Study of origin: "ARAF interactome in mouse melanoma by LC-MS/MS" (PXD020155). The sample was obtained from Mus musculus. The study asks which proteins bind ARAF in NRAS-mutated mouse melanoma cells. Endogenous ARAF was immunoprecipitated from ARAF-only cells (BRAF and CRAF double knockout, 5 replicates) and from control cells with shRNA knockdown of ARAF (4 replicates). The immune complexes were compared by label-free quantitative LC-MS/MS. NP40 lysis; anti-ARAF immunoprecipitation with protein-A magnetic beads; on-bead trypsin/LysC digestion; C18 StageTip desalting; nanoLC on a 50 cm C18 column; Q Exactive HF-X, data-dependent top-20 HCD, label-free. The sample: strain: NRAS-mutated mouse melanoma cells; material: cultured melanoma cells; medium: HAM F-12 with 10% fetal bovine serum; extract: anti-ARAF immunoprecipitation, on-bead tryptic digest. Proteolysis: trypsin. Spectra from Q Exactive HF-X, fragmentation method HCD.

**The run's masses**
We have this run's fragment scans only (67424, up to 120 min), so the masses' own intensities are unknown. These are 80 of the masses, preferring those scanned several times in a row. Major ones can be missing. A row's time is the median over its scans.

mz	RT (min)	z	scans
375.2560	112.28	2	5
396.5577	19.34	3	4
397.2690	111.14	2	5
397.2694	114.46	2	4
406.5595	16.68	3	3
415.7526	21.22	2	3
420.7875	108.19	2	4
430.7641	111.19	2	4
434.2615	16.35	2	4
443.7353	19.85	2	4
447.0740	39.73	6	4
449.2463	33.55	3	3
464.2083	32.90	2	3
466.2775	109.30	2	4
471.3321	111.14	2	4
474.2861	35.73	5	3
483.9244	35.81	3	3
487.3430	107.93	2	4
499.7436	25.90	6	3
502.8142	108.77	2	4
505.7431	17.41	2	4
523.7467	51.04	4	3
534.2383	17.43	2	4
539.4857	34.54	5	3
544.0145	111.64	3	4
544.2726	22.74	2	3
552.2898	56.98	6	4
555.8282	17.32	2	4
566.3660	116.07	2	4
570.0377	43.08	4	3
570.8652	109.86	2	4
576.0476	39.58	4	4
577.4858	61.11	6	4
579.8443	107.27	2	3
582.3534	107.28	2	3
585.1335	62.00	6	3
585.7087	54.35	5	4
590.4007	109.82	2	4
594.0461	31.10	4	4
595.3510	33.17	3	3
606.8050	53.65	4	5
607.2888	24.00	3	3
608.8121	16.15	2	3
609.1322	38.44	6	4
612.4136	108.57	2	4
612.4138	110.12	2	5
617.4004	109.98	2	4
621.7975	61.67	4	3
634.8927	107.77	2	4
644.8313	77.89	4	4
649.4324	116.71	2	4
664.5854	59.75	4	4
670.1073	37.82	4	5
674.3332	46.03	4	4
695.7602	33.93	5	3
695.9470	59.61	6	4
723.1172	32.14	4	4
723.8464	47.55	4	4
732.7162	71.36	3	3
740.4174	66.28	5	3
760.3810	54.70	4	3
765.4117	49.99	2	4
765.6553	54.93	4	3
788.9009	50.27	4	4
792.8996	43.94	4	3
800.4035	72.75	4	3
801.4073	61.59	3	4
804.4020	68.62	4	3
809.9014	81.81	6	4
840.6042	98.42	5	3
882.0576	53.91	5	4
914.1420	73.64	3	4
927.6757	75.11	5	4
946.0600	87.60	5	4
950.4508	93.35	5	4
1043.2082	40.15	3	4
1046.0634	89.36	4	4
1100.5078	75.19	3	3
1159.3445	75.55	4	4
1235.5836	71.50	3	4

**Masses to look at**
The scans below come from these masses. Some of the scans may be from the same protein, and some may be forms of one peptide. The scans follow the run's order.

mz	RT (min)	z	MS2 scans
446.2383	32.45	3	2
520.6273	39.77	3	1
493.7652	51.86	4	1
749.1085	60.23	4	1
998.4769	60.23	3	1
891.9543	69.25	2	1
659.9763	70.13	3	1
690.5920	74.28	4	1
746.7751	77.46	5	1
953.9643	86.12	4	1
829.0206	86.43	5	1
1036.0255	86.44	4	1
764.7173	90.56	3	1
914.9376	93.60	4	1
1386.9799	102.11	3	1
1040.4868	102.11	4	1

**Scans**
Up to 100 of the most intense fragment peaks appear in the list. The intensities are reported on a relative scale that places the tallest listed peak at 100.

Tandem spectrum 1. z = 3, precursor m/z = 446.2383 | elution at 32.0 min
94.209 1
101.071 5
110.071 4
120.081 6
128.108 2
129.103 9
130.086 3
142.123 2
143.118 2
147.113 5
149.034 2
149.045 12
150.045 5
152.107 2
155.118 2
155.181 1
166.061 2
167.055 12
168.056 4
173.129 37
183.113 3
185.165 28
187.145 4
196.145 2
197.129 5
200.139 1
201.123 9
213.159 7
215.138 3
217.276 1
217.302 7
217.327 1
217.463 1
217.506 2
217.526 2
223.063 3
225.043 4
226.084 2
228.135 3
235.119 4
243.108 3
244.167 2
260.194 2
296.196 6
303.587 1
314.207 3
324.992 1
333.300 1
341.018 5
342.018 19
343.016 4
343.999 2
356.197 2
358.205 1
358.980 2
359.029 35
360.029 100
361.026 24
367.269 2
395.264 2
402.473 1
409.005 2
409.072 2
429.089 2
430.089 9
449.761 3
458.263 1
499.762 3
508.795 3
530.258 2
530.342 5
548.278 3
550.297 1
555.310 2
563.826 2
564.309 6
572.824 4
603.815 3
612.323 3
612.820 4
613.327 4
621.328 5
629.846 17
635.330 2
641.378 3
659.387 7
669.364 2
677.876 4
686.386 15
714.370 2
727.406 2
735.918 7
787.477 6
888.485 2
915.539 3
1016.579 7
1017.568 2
Putative peptide: QLPHFTSEHIK
Posterior probability: 0.60
Competing matches: -
Peaks accounted for: 147.113 is y1 +K; 260.194 is y2 +I; 613.327 is y5 +SEH; 714.370 is y6 +T; 499.762 is y8^2 +HF; 548.278 is y9^2 +P; 129.103 is y1-H2O; 130.086 is y1-NH3; 530.258 is b9-H2O^2; 101.071 is a1; 110.071 is imm. H; 120.081 is imm. F

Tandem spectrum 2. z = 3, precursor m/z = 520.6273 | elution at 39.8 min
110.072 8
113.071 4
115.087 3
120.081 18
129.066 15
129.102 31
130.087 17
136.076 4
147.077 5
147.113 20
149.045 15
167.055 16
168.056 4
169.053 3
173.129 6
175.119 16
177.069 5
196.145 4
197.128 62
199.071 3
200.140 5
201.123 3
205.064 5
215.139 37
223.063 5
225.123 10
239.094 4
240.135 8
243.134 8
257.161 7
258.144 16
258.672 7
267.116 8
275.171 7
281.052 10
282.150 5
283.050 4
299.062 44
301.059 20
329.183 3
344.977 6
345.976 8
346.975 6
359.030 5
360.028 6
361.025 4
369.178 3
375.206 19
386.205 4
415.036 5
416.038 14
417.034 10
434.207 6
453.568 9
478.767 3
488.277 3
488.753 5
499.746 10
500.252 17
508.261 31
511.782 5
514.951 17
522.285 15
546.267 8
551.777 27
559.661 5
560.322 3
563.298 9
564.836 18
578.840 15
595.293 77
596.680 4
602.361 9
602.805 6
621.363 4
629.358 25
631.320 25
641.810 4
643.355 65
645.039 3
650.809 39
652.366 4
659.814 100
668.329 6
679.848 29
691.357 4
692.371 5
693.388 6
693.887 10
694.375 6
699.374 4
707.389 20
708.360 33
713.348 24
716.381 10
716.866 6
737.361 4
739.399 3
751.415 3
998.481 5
Putative peptide: RSAWRVISSIEQK
Posterior probability: 0.99
Competing matches: -
Peaks accounted for: 147.113 is y1 +K; 275.171 is y2 +Q; 691.357 is y6; 329.183 is b5^2; 478.767 is b8^2 +VIS; 522.285 is b9^2 +S; 578.840 is b10^2 +I; 643.355 is b11^2 +E; 707.389 is b12^2 +Q; 129.102 is y1-H2O; 130.087 is y1-NH3; 257.161 is y2-H2O; 258.144 is y2-NH3; 386.205 is y3-H2O; 693.388 is y12-H2O^2; 739.399 is b6-NH3; 514.951 is precursor-NH3^3; 693.887 is y12-H2O^2 isotope

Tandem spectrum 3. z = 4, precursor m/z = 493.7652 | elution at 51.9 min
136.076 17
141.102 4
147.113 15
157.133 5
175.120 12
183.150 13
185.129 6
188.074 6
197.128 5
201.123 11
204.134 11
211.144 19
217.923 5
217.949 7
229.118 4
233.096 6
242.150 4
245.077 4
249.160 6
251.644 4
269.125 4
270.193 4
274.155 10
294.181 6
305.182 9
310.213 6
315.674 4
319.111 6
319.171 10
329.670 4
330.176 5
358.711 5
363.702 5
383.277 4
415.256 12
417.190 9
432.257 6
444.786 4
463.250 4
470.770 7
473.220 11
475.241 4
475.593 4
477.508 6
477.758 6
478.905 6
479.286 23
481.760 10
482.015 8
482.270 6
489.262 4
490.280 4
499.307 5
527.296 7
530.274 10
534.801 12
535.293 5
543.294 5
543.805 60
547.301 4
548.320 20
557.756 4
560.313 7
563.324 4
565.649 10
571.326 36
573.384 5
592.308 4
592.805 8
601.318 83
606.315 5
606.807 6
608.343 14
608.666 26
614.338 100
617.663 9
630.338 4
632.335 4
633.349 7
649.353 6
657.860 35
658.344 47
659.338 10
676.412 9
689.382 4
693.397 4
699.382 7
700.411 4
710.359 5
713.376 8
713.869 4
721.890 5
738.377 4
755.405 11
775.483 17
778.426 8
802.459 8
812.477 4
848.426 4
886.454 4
Putative peptide: MERLQIDEQLRQIGSR
Posterior probability: 0.99
Competing matches: -
Peaks accounted for: 175.120 is y1 +R; 319.171 is y3 +GS; 432.257 is y4 +I; 560.313 is y5 +Q; 358.711 is y6^2 +R; 415.256 is y7^2 +L; 479.286 is y8^2 +Q; 543.805 is y9^2 +E; 601.318 is y10^2 +D; 657.860 is y11^2 +I; 721.890 is y12^2 +Q; 778.426 is y13^2 +L; 571.326 is y14^3 +R; 614.338 is y15^3 +E; 417.190 is b3 +MER; 530.274 is b4 +L; 658.344 is b5 +Q; 329.670 is b5^2; 886.454 is b7 +ID; 543.294 is y5-NH3; 699.382 is y6-NH3; 812.477 is y7-NH3; 470.770 is y8-NH3^2; 534.801 is y9-H2O^2; 535.293 is y9-NH3^2; 592.308 is y10-H2O^2; 592.805 is y10-NH3^2; 649.353 is y11-NH3^2; 713.376 is y12-NH3^2; 233.096 is a2; 630.338 is a5; 489.262 is precursor-H2O^4; 201.123 is internal ID-CO; 229.118 is internal ID; 242.150 is internal LQ; 245.077 is internal DE; 270.193 is internal RL; 527.296 is internal ERLQ

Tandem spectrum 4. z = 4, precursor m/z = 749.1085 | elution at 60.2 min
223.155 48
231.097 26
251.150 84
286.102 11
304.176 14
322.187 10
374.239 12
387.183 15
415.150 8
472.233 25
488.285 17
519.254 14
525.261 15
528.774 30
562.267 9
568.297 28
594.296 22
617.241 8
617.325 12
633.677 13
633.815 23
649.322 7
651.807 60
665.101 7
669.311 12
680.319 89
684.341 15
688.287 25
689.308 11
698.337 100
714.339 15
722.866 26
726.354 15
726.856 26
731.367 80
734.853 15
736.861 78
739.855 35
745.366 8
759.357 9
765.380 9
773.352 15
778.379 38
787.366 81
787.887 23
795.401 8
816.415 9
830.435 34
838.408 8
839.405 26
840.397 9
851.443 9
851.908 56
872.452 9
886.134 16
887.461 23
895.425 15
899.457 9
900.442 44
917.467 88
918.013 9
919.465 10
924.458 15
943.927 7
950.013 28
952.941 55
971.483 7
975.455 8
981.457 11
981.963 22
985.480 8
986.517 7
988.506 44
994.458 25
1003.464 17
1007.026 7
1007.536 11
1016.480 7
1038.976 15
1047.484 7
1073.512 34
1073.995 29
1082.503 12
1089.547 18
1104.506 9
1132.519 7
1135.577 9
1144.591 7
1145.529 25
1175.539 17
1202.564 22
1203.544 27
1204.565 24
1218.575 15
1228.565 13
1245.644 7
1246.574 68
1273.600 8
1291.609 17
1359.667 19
Putative peptide: RRTDEDAVLMDGLTESDTASVNENGLGK
Posterior probability: 0.99
Competing matches: -
Peaks accounted for: 374.239 is y4; 488.285 is y5 +N; 617.325 is y6 +E; 731.367 is y7 +N; 830.435 is y8 +V; 917.467 is y9 +S; 988.506 is y10 +A; 1089.547 is y11 +T; 1204.565 is y12 +D; 1291.609 is y13 +S; 773.352 is b6; 387.183 is b6^2; 472.233 is b8^2 +AV; 528.774 is b9^2 +L; 594.296 is b10^2 +M; 651.807 is b11^2 +D; 680.319 is b12^2 +G; 736.861 is b13^2 +L; 525.261 is b14^3 +T; 851.908 is b15^2 +E; 895.425 is b16^2 +S; 952.941 is b17^2 +D; 1003.464 is b18^2 +T; 669.311 is b18^3; 1038.976 is b19^2 +A; 1082.503 is b20^2 +S; 714.339 is y7-NH3; 899.457 is y9-H2O; 900.442 is y9-NH3; 971.483 is y10-NH3; 1273.600 is y13-H2O; 778.379 is b14-H2O^2; 943.927 is b17-H2O^2; 994.458 is b18-H2O^2; 231.097 is internal TE

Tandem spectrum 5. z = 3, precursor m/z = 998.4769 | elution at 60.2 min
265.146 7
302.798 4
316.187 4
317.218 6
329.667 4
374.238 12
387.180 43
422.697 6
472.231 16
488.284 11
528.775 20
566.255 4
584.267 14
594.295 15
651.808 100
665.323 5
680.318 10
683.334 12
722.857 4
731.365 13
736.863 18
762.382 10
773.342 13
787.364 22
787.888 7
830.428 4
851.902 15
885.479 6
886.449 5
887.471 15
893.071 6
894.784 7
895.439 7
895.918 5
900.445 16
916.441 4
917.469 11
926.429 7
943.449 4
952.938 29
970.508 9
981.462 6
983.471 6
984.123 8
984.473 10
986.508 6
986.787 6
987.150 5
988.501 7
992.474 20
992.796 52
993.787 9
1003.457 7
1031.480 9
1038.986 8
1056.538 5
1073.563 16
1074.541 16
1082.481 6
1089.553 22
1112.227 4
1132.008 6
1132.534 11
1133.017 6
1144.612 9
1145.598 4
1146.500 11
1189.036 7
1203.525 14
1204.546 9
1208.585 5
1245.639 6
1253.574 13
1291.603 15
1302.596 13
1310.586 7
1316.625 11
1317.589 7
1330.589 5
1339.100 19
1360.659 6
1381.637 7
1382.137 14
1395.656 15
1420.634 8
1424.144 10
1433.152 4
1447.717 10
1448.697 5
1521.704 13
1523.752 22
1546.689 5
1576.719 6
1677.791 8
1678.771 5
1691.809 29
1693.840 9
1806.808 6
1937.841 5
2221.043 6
The same neutral mass as scan 4, in a different charge state and at about the same time. The peaks in common include that scan's y4, y5, y7, y8, y9, y10, y11 and y13.
Putative peptide: RRTDEDAVLMDGLTESDTASVNENGLGK
Posterior probability: 0.99
Competing matches: -
Peaks accounted for: 317.218 is y3 +LGK; 374.238 is y4 +G; 488.284 is y5 +N; 731.365 is y7 +NE; 830.428 is y8 +V; 917.469 is y9 +S; 988.501 is y10 +A; 1089.553 is y11 +T; 1291.603 is y13 +SD; 1420.634 is y14 +E; 1521.704 is y15 +T; 1691.809 is y17 +GL; 1806.808 is y18 +D; 1937.841 is y19 +M; 2221.043 is y22 +AVL; 265.146 is b4^2; 329.667 is b5^2 +E; 773.342 is b6 +D; 387.180 is b6^2; 422.697 is b7^2 +A; 943.449 is b8 +V; 472.231 is b8^2; 1056.538 is b9 +L; 528.775 is b9^2; 594.295 is b10^2 +M; 1302.596 is b11 +D; 651.808 is b11^2; 680.318 is b12^2 +G; 736.863 is b13^2 +L; 851.902 is b15^2 +TE; 895.439 is b16^2 +S; 952.938 is b17^2 +D; 1003.457 is b18^2 +T; 1038.986 is b19^2 +A; 1082.481 is b20^2 +S; 1132.008 is b21^2 +V; 1189.036 is b22^2 +N; 1253.574 is b23^2 +E; 1310.586 is b24^2 +N; 1339.100 is b25^2 +G; 1395.656 is b26^2 +L; 1424.144 is b27^2 +G; 900.445 is y9-NH3; 970.508 is y10-H2O; 926.429 is b8-NH3; 1330.589 is b25-NH3^2; 992.474 is precursor-H2O^3; 992.796 is precursor-NH3^3

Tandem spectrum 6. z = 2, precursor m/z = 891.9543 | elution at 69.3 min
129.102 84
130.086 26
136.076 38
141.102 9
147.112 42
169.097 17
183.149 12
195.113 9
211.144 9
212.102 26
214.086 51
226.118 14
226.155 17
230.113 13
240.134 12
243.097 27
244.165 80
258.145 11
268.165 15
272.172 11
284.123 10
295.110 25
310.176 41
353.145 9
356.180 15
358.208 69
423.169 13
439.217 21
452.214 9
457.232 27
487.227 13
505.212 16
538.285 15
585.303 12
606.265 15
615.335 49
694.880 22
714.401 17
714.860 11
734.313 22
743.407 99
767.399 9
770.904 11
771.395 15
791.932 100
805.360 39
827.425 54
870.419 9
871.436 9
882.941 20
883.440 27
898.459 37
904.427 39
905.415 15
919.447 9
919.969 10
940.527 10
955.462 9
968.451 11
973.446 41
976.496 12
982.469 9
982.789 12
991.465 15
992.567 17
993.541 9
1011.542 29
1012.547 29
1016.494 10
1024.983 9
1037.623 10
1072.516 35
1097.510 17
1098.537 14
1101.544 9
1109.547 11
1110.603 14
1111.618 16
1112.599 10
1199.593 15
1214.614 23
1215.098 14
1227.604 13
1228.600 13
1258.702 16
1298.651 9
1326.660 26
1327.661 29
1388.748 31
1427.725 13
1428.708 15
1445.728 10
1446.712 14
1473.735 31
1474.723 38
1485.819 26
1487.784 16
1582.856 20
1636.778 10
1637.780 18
Putative peptide: [Acetyl]-AELTVEVRGSNGAFYK
Posterior probability: 0.99
Competing matches: -
Peaks accounted for: 147.112 is y1 +K; 310.176 is y2 +Y; 585.303 is y5 +GAF; 1227.604 is y11; 1427.725 is y13 +TV; 770.904 is y14^2 +L; 243.097 is b2 +[Acetyl]-AE; 356.180 is b3 +L; 457.232 is b4 +T; 1326.660 is b13; 1473.735 is b14 +F; 1636.778 is b15 +Y; 129.102 is y1-H2O; 130.086 is y1-NH3; 982.469 is y9-NH3; 439.217 is b4-H2O; 538.285 is b5-H2O; 1445.728 is a14; 882.941 is precursor-H2O^2; 883.440 is precursor-NH3^2; 136.076 is imm. Y; 1228.600 is y11 isotope; 1327.661 is b13 isotope; 1637.780 is b15 isotope

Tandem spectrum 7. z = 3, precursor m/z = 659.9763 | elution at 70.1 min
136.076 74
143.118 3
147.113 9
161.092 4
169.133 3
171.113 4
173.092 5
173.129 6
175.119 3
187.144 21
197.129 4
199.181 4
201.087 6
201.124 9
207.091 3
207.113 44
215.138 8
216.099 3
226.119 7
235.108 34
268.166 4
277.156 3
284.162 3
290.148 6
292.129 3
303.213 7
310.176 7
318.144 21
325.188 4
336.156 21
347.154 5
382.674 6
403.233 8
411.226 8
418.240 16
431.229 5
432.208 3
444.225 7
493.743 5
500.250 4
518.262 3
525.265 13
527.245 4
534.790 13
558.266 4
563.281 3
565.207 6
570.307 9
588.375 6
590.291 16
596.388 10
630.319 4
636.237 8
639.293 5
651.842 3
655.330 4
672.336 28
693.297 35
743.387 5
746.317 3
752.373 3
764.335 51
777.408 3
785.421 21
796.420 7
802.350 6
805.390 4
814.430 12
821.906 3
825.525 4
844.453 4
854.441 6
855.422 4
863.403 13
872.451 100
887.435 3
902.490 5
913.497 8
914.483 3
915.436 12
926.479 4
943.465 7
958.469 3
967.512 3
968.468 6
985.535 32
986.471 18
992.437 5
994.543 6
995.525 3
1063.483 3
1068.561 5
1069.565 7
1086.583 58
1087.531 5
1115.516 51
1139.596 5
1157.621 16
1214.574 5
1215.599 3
Putative peptide: GDYFRYLAEVACGDDRK
Posterior probability: 0.99
Competing matches: -
Peaks accounted for: 147.113 is y1 +K; 303.213 is y2 +R; 418.240 is y3 +D; 590.291 is y5 +GD; 693.297 is y6 +C; 347.154 is y6^2; 764.335 is y7 +A; 382.674 is y7^2; 863.403 is y8 +V; 432.208 is y8^2; 992.437 is y9 +E; 1063.483 is y10 +A; 821.906 is y14^2; 639.293 is b5; 802.350 is b6 +Y; 915.436 is b7 +L; 986.471 is b8 +A; 493.743 is b8^2; 1115.516 is b9 +E; 558.266 is b9^2; 1214.574 is b10 +V; 746.317 is y7-H2O; 968.468 is b8-H2O; 887.435 is a7; 136.076 is imm. Y
Likely co-fragmented peptide: YATLSLFNTYK, 2+, precursor 660.85. Ions: 235.108 is b2; 310.176 is y2; 336.156 is b3; 411.226 is y3; 525.265 is y4; 672.336 is y5; 785.421 is y6; 796.420 is b7; 872.451 is y7; 985.535 is y8; 1086.583 is y9; 1157.621 is y10

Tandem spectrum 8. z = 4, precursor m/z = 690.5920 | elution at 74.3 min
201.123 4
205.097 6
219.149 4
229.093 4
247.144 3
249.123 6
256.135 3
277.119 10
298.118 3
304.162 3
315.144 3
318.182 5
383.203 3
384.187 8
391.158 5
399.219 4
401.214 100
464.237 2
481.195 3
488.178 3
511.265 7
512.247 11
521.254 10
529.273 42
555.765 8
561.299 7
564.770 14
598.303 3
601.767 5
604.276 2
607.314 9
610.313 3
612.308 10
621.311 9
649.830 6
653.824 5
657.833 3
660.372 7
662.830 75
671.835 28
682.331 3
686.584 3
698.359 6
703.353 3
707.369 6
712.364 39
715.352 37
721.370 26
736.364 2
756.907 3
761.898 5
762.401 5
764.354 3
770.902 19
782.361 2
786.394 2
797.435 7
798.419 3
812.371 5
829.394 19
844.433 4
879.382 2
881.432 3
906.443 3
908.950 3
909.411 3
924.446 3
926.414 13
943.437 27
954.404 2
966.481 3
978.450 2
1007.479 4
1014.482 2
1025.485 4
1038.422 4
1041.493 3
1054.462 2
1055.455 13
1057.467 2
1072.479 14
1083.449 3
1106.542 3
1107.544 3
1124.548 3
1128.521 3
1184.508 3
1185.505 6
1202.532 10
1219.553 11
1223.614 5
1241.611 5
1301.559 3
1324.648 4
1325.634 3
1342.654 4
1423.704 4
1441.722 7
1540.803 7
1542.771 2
Putative peptide: GFIKDVHEDSLTVVFENNWQPER
Posterior probability: 0.99
Competing matches: -
Peaks accounted for: 304.162 is y2 +ER; 401.214 is y3 +P; 529.273 is y4 +Q; 715.352 is y5 +W; 829.394 is y6 +N; 943.437 is y7 +N; 1072.479 is y8 +E; 1219.553 is y9 +F; 205.097 is b2 +GF; 318.182 is b3 +I; 561.299 is b5 +KD; 660.372 is b6 +V; 797.435 is b7 +H; 399.219 is b7^2; 1041.493 is b9 +ED; 521.254 is b9^2; 1128.521 is b10 +S; 564.770 is b10^2; 1241.611 is b11 +L; 621.311 is b11^2; 1342.654 is b12 +T; 671.835 is b12^2; 1441.722 is b13 +V; 721.370 is b13^2; 1540.803 is b14 +V; 770.902 is b14^2; 844.433 is b15^2 +F; 908.950 is b16^2 +E; 682.331 is b18^3 +NN; 383.203 is y3-H2O; 384.187 is y3-NH3; 511.265 is y4-H2O; 512.247 is y4-NH3; 256.135 is y4-H2O^2; 812.371 is y6-NH3; 926.414 is y7-NH3; 1054.462 is y8-H2O; 1055.455 is y8-NH3; 1202.532 is y9-NH3; 601.767 is y9-NH3^2; 555.765 is b10-H2O^2; 1223.614 is b11-H2O; 612.308 is b11-H2O^2; 1324.648 is b12-H2O; 1325.634 is b12-NH3; 662.830 is b12-H2O^2; 1423.704 is b13-H2O; 712.364 is b13-H2O^2; 761.898 is b14-H2O^2; 1014.482 is b18-NH3^2; 201.123 is internal SL; 219.149 is internal VF-CO; 229.093 is internal NN; 247.144 is internal VF; 249.123 is internal FE-CO; 277.119 is internal FE; 315.144 is internal WQ; 391.158 is internal FEN; 762.401 is b14-H2O^2 isotope

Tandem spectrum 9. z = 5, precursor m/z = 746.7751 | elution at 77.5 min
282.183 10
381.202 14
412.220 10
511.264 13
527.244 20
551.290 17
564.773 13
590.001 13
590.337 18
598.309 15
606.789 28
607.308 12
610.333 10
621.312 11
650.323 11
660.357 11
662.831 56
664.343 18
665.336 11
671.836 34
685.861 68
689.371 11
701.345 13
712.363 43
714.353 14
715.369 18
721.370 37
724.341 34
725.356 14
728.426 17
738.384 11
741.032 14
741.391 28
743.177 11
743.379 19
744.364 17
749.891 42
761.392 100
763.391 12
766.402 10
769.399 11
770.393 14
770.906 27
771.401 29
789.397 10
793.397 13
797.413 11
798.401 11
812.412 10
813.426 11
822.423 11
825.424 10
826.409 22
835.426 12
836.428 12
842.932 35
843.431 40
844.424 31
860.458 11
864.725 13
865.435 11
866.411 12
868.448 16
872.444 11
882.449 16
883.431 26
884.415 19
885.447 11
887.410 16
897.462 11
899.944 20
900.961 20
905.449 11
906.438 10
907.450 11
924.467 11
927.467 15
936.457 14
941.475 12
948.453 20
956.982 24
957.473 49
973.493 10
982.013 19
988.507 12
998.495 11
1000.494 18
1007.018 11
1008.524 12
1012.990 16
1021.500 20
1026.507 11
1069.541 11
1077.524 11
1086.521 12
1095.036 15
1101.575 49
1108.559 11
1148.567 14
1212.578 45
Putative peptide: GFIKDVHEDSLTVVFENNWQPERQVPFNEVR with an M+1 precursor
Posterior probability: 0.99
Competing matches: -
Peaks accounted for: 664.343 is y5; 761.392 is y6 +P; 381.202 is y6^2; 860.458 is y7 +V; 988.507 is y8 +Q; 685.861 is y11^2 +PER; 749.891 is y12^2 +Q; 842.932 is y13^2 +W; 899.944 is y14^2 +N; 956.982 is y15^2 +N; 1021.500 is y16^2 +E; 1095.036 is y17^2 +F; 763.391 is y18^3 +V; 564.773 is b10^2; 621.312 is b11^2 +L; 671.836 is b12^2 +T; 721.370 is b13^2 +V; 770.906 is b14^2 +V; 844.424 is b15^2 +F; 744.364 is b19^3; 743.379 is y6-H2O; 843.431 is y7-NH3; 741.391 is y12-NH3^2; 948.453 is y15-NH3^2; 1012.990 is y16-NH3^2; 1086.521 is y17-NH3^2; 662.831 is b12-H2O^2; 712.363 is b13-H2O^2; 835.426 is b15-H2O^2; 957.473 is b17-NH3^2; 743.177 is precursor-NH3^5; 511.264 is internal QPER; 610.333 is internal PERQV; 771.401 is b14^2 isotope

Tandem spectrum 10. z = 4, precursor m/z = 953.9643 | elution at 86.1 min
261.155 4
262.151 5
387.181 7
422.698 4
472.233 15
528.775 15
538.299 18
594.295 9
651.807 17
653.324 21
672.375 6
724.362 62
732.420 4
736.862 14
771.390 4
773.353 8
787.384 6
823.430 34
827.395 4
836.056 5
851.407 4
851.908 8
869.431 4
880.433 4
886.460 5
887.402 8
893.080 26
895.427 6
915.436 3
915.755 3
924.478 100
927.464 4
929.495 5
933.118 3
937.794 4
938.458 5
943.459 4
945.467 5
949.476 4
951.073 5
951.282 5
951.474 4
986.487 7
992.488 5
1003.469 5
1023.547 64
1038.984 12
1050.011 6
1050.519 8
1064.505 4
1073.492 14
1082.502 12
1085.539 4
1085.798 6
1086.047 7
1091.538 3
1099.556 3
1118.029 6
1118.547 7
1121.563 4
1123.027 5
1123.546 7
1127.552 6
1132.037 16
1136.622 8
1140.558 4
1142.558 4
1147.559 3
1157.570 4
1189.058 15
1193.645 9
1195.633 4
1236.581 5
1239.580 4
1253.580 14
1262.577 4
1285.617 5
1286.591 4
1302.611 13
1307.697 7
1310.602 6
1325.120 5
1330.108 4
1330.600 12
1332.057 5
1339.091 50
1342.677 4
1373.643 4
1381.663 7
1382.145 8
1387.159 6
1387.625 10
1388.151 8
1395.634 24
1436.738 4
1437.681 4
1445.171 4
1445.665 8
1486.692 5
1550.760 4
Putative peptide: RRTDEDAVLMDGLTESDTASVNENGLVTVADYISR
Posterior probability: 0.99
Competing matches: -
Peaks accounted for: 262.151 is y2 +SR; 538.299 is y4 +YI; 653.324 is y5 +D; 724.362 is y6 +A; 823.430 is y7 +V; 924.478 is y8 +T; 1023.547 is y9 +V; 1136.622 is y10 +L; 1193.645 is y11 +G; 1307.697 is y12 +N; 1436.738 is y13 +E; 773.353 is b6; 387.181 is b6^2; 422.698 is b7^2 +A; 943.459 is b8 +V; 472.233 is b8^2; 528.775 is b9^2 +L; 594.295 is b10^2 +M; 1302.611 is b11 +D; 651.807 is b11^2; 736.862 is b13^2 +GL; 787.384 is b14^2 +T; 851.908 is b15^2 +E; 895.427 is b16^2 +S; 1003.469 is b18^2 +DT; 1038.984 is b19^2 +A; 1082.502 is b20^2 +S; 1132.037 is b21^2 +V; 1189.058 is b22^2 +N; 1253.580 is b23^2 +E; 836.056 is b23^3; 1310.602 is b24^2 +N; 1339.091 is b25^2 +G; 893.080 is b25^3; 1395.634 is b26^2 +L; 1445.171 is b27^2 +V; 1073.492 is b20-H2O^2; 1123.027 is b21-H2O^2; 1330.108 is b25-H2O^2; 1330.600 is b25-NH3^2; 1486.692 is b28-H2O^2; 1445.665 is b27^2 isotope

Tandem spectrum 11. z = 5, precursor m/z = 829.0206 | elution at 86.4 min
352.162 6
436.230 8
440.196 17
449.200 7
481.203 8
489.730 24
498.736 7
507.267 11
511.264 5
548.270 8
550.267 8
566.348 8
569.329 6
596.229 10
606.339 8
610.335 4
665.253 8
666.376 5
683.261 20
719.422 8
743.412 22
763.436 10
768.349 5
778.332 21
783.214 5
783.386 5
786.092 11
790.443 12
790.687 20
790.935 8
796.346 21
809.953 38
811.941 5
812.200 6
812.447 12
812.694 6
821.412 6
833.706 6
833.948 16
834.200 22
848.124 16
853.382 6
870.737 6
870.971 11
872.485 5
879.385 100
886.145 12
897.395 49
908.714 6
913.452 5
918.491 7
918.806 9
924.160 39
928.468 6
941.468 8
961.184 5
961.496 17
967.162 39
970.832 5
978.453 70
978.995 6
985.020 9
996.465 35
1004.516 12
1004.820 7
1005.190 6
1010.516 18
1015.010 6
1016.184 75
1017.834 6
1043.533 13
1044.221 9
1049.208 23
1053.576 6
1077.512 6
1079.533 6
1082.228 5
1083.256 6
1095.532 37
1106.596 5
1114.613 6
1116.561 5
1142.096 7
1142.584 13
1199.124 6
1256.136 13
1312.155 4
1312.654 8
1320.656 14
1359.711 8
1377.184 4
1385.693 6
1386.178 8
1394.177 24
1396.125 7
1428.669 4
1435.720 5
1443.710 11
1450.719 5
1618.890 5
Putative peptide: DVHEDSLTVVFENNWQPERQVPFNEVRLPPPPDIK
Posterior probability: 0.99
Competing matches: -
Peaks accounted for: 569.329 is y5; 666.376 is y6 +P; 763.436 is y7 +P; 566.348 is y10^2 +VRL; 1618.890 is y14; 809.953 is y14^2; 1114.613 is y19^2; 743.412 is y19^3; 786.092 is y20^3 +Q; 848.124 is y21^3 +W; 886.145 is y22^3 +N; 924.160 is y23^3 +N; 967.162 is y24^3 +E; 1016.184 is y25^3 +F; 1049.208 is y26^3 +V; 1082.228 is y27^3 +V; 352.162 is b3 +DVH; 481.203 is b4 +E; 596.229 is b5 +D; 683.261 is b6 +S; 796.346 is b7 +L; 897.395 is b8 +T; 449.200 is b8^2; 996.465 is b9 +V; 498.736 is b9^2; 1095.532 is b10 +V; 548.270 is b10^2; 665.253 is b6-H2O; 778.332 is b7-H2O; 879.385 is b8-H2O; 440.196 is b8-H2O^2; 978.453 is b9-H2O; 489.730 is b9-H2O^2; 1077.512 is b10-H2O; 768.349 is a7; 511.264 is internal QPER; 610.335 is internal PERQV

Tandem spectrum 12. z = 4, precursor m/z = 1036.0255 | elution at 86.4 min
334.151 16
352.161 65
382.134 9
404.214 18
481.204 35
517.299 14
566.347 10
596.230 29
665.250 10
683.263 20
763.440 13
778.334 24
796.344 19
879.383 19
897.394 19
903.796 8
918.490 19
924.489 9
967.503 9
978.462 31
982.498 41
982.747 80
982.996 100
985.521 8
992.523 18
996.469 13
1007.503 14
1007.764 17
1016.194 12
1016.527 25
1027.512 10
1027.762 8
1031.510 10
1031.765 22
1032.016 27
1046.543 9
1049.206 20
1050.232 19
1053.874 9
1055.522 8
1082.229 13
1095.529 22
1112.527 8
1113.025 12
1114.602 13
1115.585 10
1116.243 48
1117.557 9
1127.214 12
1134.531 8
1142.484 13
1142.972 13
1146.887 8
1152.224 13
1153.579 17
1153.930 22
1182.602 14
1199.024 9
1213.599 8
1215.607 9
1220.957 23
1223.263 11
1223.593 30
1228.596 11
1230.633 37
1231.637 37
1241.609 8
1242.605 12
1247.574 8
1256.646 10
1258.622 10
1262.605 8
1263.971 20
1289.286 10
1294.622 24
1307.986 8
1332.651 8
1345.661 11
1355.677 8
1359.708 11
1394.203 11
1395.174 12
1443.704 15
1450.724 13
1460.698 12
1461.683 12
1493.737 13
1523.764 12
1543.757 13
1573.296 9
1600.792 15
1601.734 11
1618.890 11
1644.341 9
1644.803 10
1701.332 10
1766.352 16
The same neutral mass as scan 11, at another charge and at about the same time. Recurring here: scan 11's b10, y7, y10^2, y14, y19^2, y25^3, y26^3 and y27^3.
Putative peptide: DVHEDSLTVVFENNWQPERQVPFNEVRLPPPPDIK
Posterior probability: 0.90
Competing matches: -
Peaks accounted for: 763.440 is y7; 566.347 is y10^2 +VRL; 1618.890 is y14; 1114.602 is y19^2; 1523.764 is y25^2; 1016.194 is y25^3; 1573.296 is y26^2 +V; 1049.206 is y26^3; 1082.229 is y27^3 +V; 1182.602 is y30^3 +SLT; 1220.957 is y31^3 +D; 1263.971 is y32^3 +E; 982.498 is y33^4 +H; 352.161 is b3 +DVH; 481.204 is b4 +E; 596.230 is b5 +D; 683.263 is b6 +S; 796.344 is b7 +L; 897.394 is b8 +T; 996.469 is b9 +V; 1095.529 is b10 +V; 1242.605 is b11 +F; 1294.622 is b33^3; 334.151 is b3-H2O; 665.250 is b6-H2O; 778.334 is b7-H2O; 879.383 is b8-H2O; 978.462 is b9-H2O; 1031.510 is precursor-H2O^4; 1031.765 is precursor-NH3^4; 382.134 is internal HED; 982.747 is y33^4 isotope; 982.996 is y33^4 2nd isotope; 1016.527 is y25^3 isotope; 1032.016 is precursor-NH3^4 isotope

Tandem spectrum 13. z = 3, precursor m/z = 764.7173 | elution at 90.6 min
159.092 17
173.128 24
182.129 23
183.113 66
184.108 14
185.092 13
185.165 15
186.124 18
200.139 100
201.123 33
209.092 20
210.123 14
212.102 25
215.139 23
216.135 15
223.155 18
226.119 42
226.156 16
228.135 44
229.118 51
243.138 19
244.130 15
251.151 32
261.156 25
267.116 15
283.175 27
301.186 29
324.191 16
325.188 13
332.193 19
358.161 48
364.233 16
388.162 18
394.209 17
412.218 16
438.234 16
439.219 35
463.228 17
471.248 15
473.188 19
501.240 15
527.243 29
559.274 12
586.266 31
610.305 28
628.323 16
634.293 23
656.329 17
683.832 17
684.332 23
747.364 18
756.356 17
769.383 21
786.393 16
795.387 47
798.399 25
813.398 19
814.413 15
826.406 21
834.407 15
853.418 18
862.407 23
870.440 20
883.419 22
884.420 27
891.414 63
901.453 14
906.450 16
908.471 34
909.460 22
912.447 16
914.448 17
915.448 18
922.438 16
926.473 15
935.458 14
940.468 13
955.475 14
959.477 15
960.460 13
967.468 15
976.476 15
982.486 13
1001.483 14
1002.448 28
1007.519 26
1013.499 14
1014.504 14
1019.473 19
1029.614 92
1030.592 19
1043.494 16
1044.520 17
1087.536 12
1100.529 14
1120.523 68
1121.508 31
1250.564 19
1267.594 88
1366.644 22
Putative peptide: QVLDLEDLVFTQGSHFMANK
Posterior probability: 0.99
Competing matches: -
Peaks accounted for: 261.156 is y2 +NK; 332.193 is y3 +A; 463.228 is y4 +M; 610.305 is y5 +F; 747.364 is y6 +H; 834.407 is y7 +S; 891.414 is y8 +G; 1019.473 is y9 +Q; 1120.523 is y10 +T; 1267.594 is y11 +F; 634.293 is y11^2; 1366.644 is y12 +V; 683.832 is y12^2; 862.407 is y15^2 +EDL; 976.476 is y17^2 +DL; 228.135 is b2 +QV; 813.398 is b7; 926.473 is b8 +L; 915.448 is b16^2; 244.130 is y2-NH3; 1002.448 is y9-NH3; 501.240 is y9-H2O^2; 1250.564 is y11-NH3; 853.418 is y15-H2O^2; 967.468 is y17-H2O^2; 210.123 is b2-H2O; 324.191 is b3-NH3; 438.234 is b4-H2O; 439.219 is b4-NH3; 795.387 is b7-H2O; 908.471 is b8-H2O; 909.460 is b8-NH3; 906.450 is b16-H2O^2; 200.139 is a2; 201.123 is internal LD-CO; 229.118 is internal LD; 358.161 is internal DLE; 471.248 is internal LDLE; 473.188 is internal DLED; 684.332 is y12^2 isotope

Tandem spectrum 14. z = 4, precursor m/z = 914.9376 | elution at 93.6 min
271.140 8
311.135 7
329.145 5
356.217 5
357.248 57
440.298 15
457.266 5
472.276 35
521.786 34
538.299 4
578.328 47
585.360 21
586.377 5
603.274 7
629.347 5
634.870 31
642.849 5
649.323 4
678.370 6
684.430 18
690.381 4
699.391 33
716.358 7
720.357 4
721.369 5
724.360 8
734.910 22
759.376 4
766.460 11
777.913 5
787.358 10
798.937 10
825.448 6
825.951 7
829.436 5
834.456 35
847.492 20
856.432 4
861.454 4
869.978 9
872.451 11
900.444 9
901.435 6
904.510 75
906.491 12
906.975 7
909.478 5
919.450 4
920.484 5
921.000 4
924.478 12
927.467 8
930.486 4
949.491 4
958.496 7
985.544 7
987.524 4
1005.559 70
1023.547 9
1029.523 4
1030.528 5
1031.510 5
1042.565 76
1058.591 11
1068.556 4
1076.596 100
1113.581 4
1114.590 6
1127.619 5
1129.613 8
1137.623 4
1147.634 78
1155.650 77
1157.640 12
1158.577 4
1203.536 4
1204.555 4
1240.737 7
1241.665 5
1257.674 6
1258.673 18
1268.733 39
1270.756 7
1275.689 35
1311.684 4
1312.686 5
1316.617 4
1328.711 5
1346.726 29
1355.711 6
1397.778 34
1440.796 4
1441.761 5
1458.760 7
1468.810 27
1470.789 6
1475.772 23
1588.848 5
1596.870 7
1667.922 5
Compared with scan 10, this peptide measures about 156.11 Da lighter. Recurring here: that scan's y4, y6, y8 and y9. Moved by the same mass: that scan's b8 to 787.358 (b7 here).
Putative peptide: RTDEDAVLMDGLTESDTASVNENGLVTVADYISR
Posterior probability: 0.60
Competing matches: -
Peaks accounted for: 538.299 is y4; 724.360 is y6 +AD; 924.478 is y8 +TV; 1023.547 is y9 +V; 787.358 is b7; 900.444 is b8 +L; 1203.536 is b11 +MDG; 1316.617 is b12 +L; 872.451 is a8

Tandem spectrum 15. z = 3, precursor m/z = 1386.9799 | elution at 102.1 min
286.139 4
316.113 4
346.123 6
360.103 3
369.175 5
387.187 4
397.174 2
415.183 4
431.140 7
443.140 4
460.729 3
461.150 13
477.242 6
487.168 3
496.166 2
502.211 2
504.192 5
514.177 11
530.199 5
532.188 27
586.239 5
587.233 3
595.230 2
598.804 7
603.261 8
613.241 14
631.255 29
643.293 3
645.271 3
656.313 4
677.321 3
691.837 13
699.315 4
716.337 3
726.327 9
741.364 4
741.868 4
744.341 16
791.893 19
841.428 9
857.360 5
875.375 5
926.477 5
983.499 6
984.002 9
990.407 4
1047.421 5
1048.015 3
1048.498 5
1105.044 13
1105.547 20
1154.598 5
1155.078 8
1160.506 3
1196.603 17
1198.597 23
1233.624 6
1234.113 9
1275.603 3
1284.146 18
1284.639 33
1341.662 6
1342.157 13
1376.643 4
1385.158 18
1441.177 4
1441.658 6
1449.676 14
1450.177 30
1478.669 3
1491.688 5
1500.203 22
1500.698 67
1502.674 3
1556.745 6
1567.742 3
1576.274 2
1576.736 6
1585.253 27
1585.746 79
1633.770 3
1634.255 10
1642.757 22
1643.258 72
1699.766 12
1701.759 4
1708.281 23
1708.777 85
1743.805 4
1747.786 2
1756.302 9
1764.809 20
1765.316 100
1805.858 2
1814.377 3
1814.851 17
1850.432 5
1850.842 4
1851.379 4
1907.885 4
Putative peptide: TDEDAVLMDGLTESDTASVNENGLVTVADYISRAESQSR
Posterior probability: 0.99
Competing matches: -
Peaks accounted for: 477.242 is y4; 677.321 is y6 +AE; 460.729 is y8^2 +SR; 1196.603 is y10 +YI; 598.804 is y10^2; 656.313 is y11^2 +D; 691.837 is y12^2 +A; 741.364 is y13^2 +V; 791.893 is y14^2 +T; 841.428 is y15^2 +V; 926.477 is y17^2 +GL; 983.499 is y18^2 +N; 1048.015 is y19^2 +E; 1105.044 is y20^2 +N; 1154.598 is y21^2 +V; 1233.624 is y23^2 +AS; 1284.146 is y24^2 +T; 1341.662 is y25^2 +D; 1385.158 is y26^2 +S; 1449.676 is y27^2 +E; 1500.203 is y28^2 +T; 1556.745 is y29^2 +L; 1585.253 is y30^2 +G; 1642.757 is y31^2 +D; 1708.281 is y32^2 +M; 1764.809 is y33^2 +L; 1814.377 is y34^2 +V; 346.123 is b3 +TDE; 461.150 is b4 +D; 532.188 is b5 +A; 631.255 is b6 +V; 744.341 is b7 +L; 875.375 is b8 +M; 990.407 is b9 +D; 1047.421 is b10 +G; 1160.506 is b11 +L; 1275.603 is y24-NH3^2; 1376.643 is y26-NH3^2; 1441.177 is y27-NH3^2; 1491.688 is y28-NH3^2; 1576.274 is y30-H2O^2; 1576.736 is y30-NH3^2; 1633.770 is y31-H2O^2; 1634.255 is y31-NH3^2; 1699.766 is y32-NH3^2; 1756.302 is y33-NH3^2; 1805.858 is y34-NH3^2; 443.140 is b4-H2O; 514.177 is b5-H2O; 613.241 is b6-H2O; 726.327 is b7-H2O; 857.360 is b8-H2O; 504.192 is a5; 603.261 is a6; 286.139 is internal DAV; 316.113 is internal EDA; 360.103 is internal DED; 387.187 is internal DGLT; 415.183 is internal EDAV; 431.140 is internal DEDA; 741.868 is y13^2 isotope; 984.002 is y18^2 isotope; 1105.547 is y20^2 isotope; 1284.639 is y24^2 isotope; 1342.157 is y25^2 isotope; 1450.177 is y27^2 isotope; 1500.698 is y28^2 isotope; 1585.746 is y30^2 isotope; 1643.258 is y31^2 isotope; 1708.777 is y32^2 isotope

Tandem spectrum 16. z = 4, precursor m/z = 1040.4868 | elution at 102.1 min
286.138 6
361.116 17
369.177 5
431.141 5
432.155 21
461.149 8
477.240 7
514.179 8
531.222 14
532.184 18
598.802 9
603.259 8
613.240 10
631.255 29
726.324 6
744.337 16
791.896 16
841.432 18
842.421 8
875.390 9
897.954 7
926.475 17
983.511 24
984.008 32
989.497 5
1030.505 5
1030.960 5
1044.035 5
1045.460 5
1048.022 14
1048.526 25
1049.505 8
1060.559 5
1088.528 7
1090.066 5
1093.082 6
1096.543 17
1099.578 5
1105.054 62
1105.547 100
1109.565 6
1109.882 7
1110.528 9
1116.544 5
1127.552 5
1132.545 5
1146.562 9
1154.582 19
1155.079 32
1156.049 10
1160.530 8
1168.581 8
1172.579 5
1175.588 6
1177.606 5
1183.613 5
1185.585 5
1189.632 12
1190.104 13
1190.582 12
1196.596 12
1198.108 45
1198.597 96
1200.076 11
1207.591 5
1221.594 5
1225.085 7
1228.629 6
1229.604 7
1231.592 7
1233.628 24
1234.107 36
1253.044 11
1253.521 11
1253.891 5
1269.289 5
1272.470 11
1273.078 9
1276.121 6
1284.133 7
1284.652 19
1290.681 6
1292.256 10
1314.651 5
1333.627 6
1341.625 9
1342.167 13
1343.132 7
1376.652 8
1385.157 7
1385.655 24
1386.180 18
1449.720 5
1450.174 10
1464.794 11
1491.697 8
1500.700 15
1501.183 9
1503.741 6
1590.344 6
Same neutral mass as scan 15, in a different charge state and at about the same time. The peaks in common include scan 15's y17^2, y18^2, y19^2, y20^2, y21^2, y23^2, y24^2 and y26^2.
Putative peptide: TDEDAVLMDGLTESDTASVNENGLVTVADYISRAESQSR
Posterior probability: 0.99
Competing matches: -
Peaks accounted for: 477.240 is y4; 1196.596 is y10; 598.802 is y10^2; 791.896 is y14^2; 841.432 is y15^2 +V; 897.954 is y16^2 +L; 926.475 is y17^2 +G; 983.511 is y18^2 +N; 1048.022 is y19^2 +E; 1105.054 is y20^2 +N; 1154.582 is y21^2 +V; 1198.108 is y22^2 +S; 1233.628 is y23^2 +A; 1284.133 is y24^2 +T; 1341.625 is y25^2 +D; 1385.157 is y26^2 +S; 461.149 is b4; 532.184 is b5 +A; 631.255 is b6 +V; 744.337 is b7 +L; 875.390 is b8 +M; 1160.530 is b11 +DGL; 1096.543 is y20-NH3^2; 1225.085 is y23-NH3^2; 1376.652 is y26-NH3^2; 1491.697 is y28-NH3^2; 514.179 is b5-H2O; 613.240 is b6-H2O; 726.324 is b7-H2O; 603.259 is a6; 286.138 is internal DAV; 431.141 is internal DEDA; 984.008 is y18^2 isotope; 1048.526 is y19^2 isotope; 1105.547 is y20^2 isotope; 1155.079 is y21^2 isotope

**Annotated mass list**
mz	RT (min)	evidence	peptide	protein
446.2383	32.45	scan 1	QLPHFTSEHIK (uncertain)	Snrnp200, if the peptide is right
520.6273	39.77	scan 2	RSAWRVISSIEQK	Ywhaq
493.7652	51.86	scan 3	MERLQIDEQLRQIGSR	a variant or close relative of Fxr1
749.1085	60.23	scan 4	RRTDEDAVLMDGLTESDTASVNENGLGK	a variant or close relative of Fxr1
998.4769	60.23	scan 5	RRTDEDAVLMDGLTESDTASVNENGLGK	a variant or close relative of Fxr1
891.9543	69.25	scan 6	[Acetyl]-AELTVEVRGSNGAFYK	Fxr1
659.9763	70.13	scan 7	GDYFRYLAEVACGDDRK	Ywhaq
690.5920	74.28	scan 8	GFIKDVHEDSLTVVFENNWQPER	Fxr1
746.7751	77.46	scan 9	GFIKDVHEDSLTVVFENNWQPERQVPFNEVR with an M+1 precursor	Fxr1
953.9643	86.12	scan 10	RRTDEDAVLMDGLTESDTASVNENGLVTVADYISR	a variant or close relative of Fxr1
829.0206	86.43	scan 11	DVHEDSLTVVFENNWQPERQVPFNEVRLPPPPDIK	Fxr1
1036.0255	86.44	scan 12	DVHEDSLTVVFENNWQPERQVPFNEVRLPPPPDIK	Fxr1
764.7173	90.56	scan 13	QVLDLEDLVFTQGSHFMANK	Snrnp200
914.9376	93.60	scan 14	RTDEDAVLMDGLTESDTASVNENGLVTVADYISR (uncertain)	a variant or close relative of Fxr1, if the peptide is right
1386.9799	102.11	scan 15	TDEDAVLMDGLTESDTASVNENGLVTVADYISRAESQSR	a variant or close relative of Fxr1
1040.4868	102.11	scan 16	TDEDAVLMDGLTESDTASVNENGLVTVADYISRAESQSR	a variant or close relative of Fxr1

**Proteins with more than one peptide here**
- Scans 2 and 7: 2 peptides of 14-3-3 protein theta (Ywhaq, P68254). These scans cover residues 56-68 and 123-139 of its 245 residues.
- Scans 3, 4, 5, 6, 8, 9, 10, 11, 12, 15 and 16: 8 peptides of RNA-binding protein FXR1 (Fxr1, Q61584) or of its close relatives. Scan 14 may belong here too.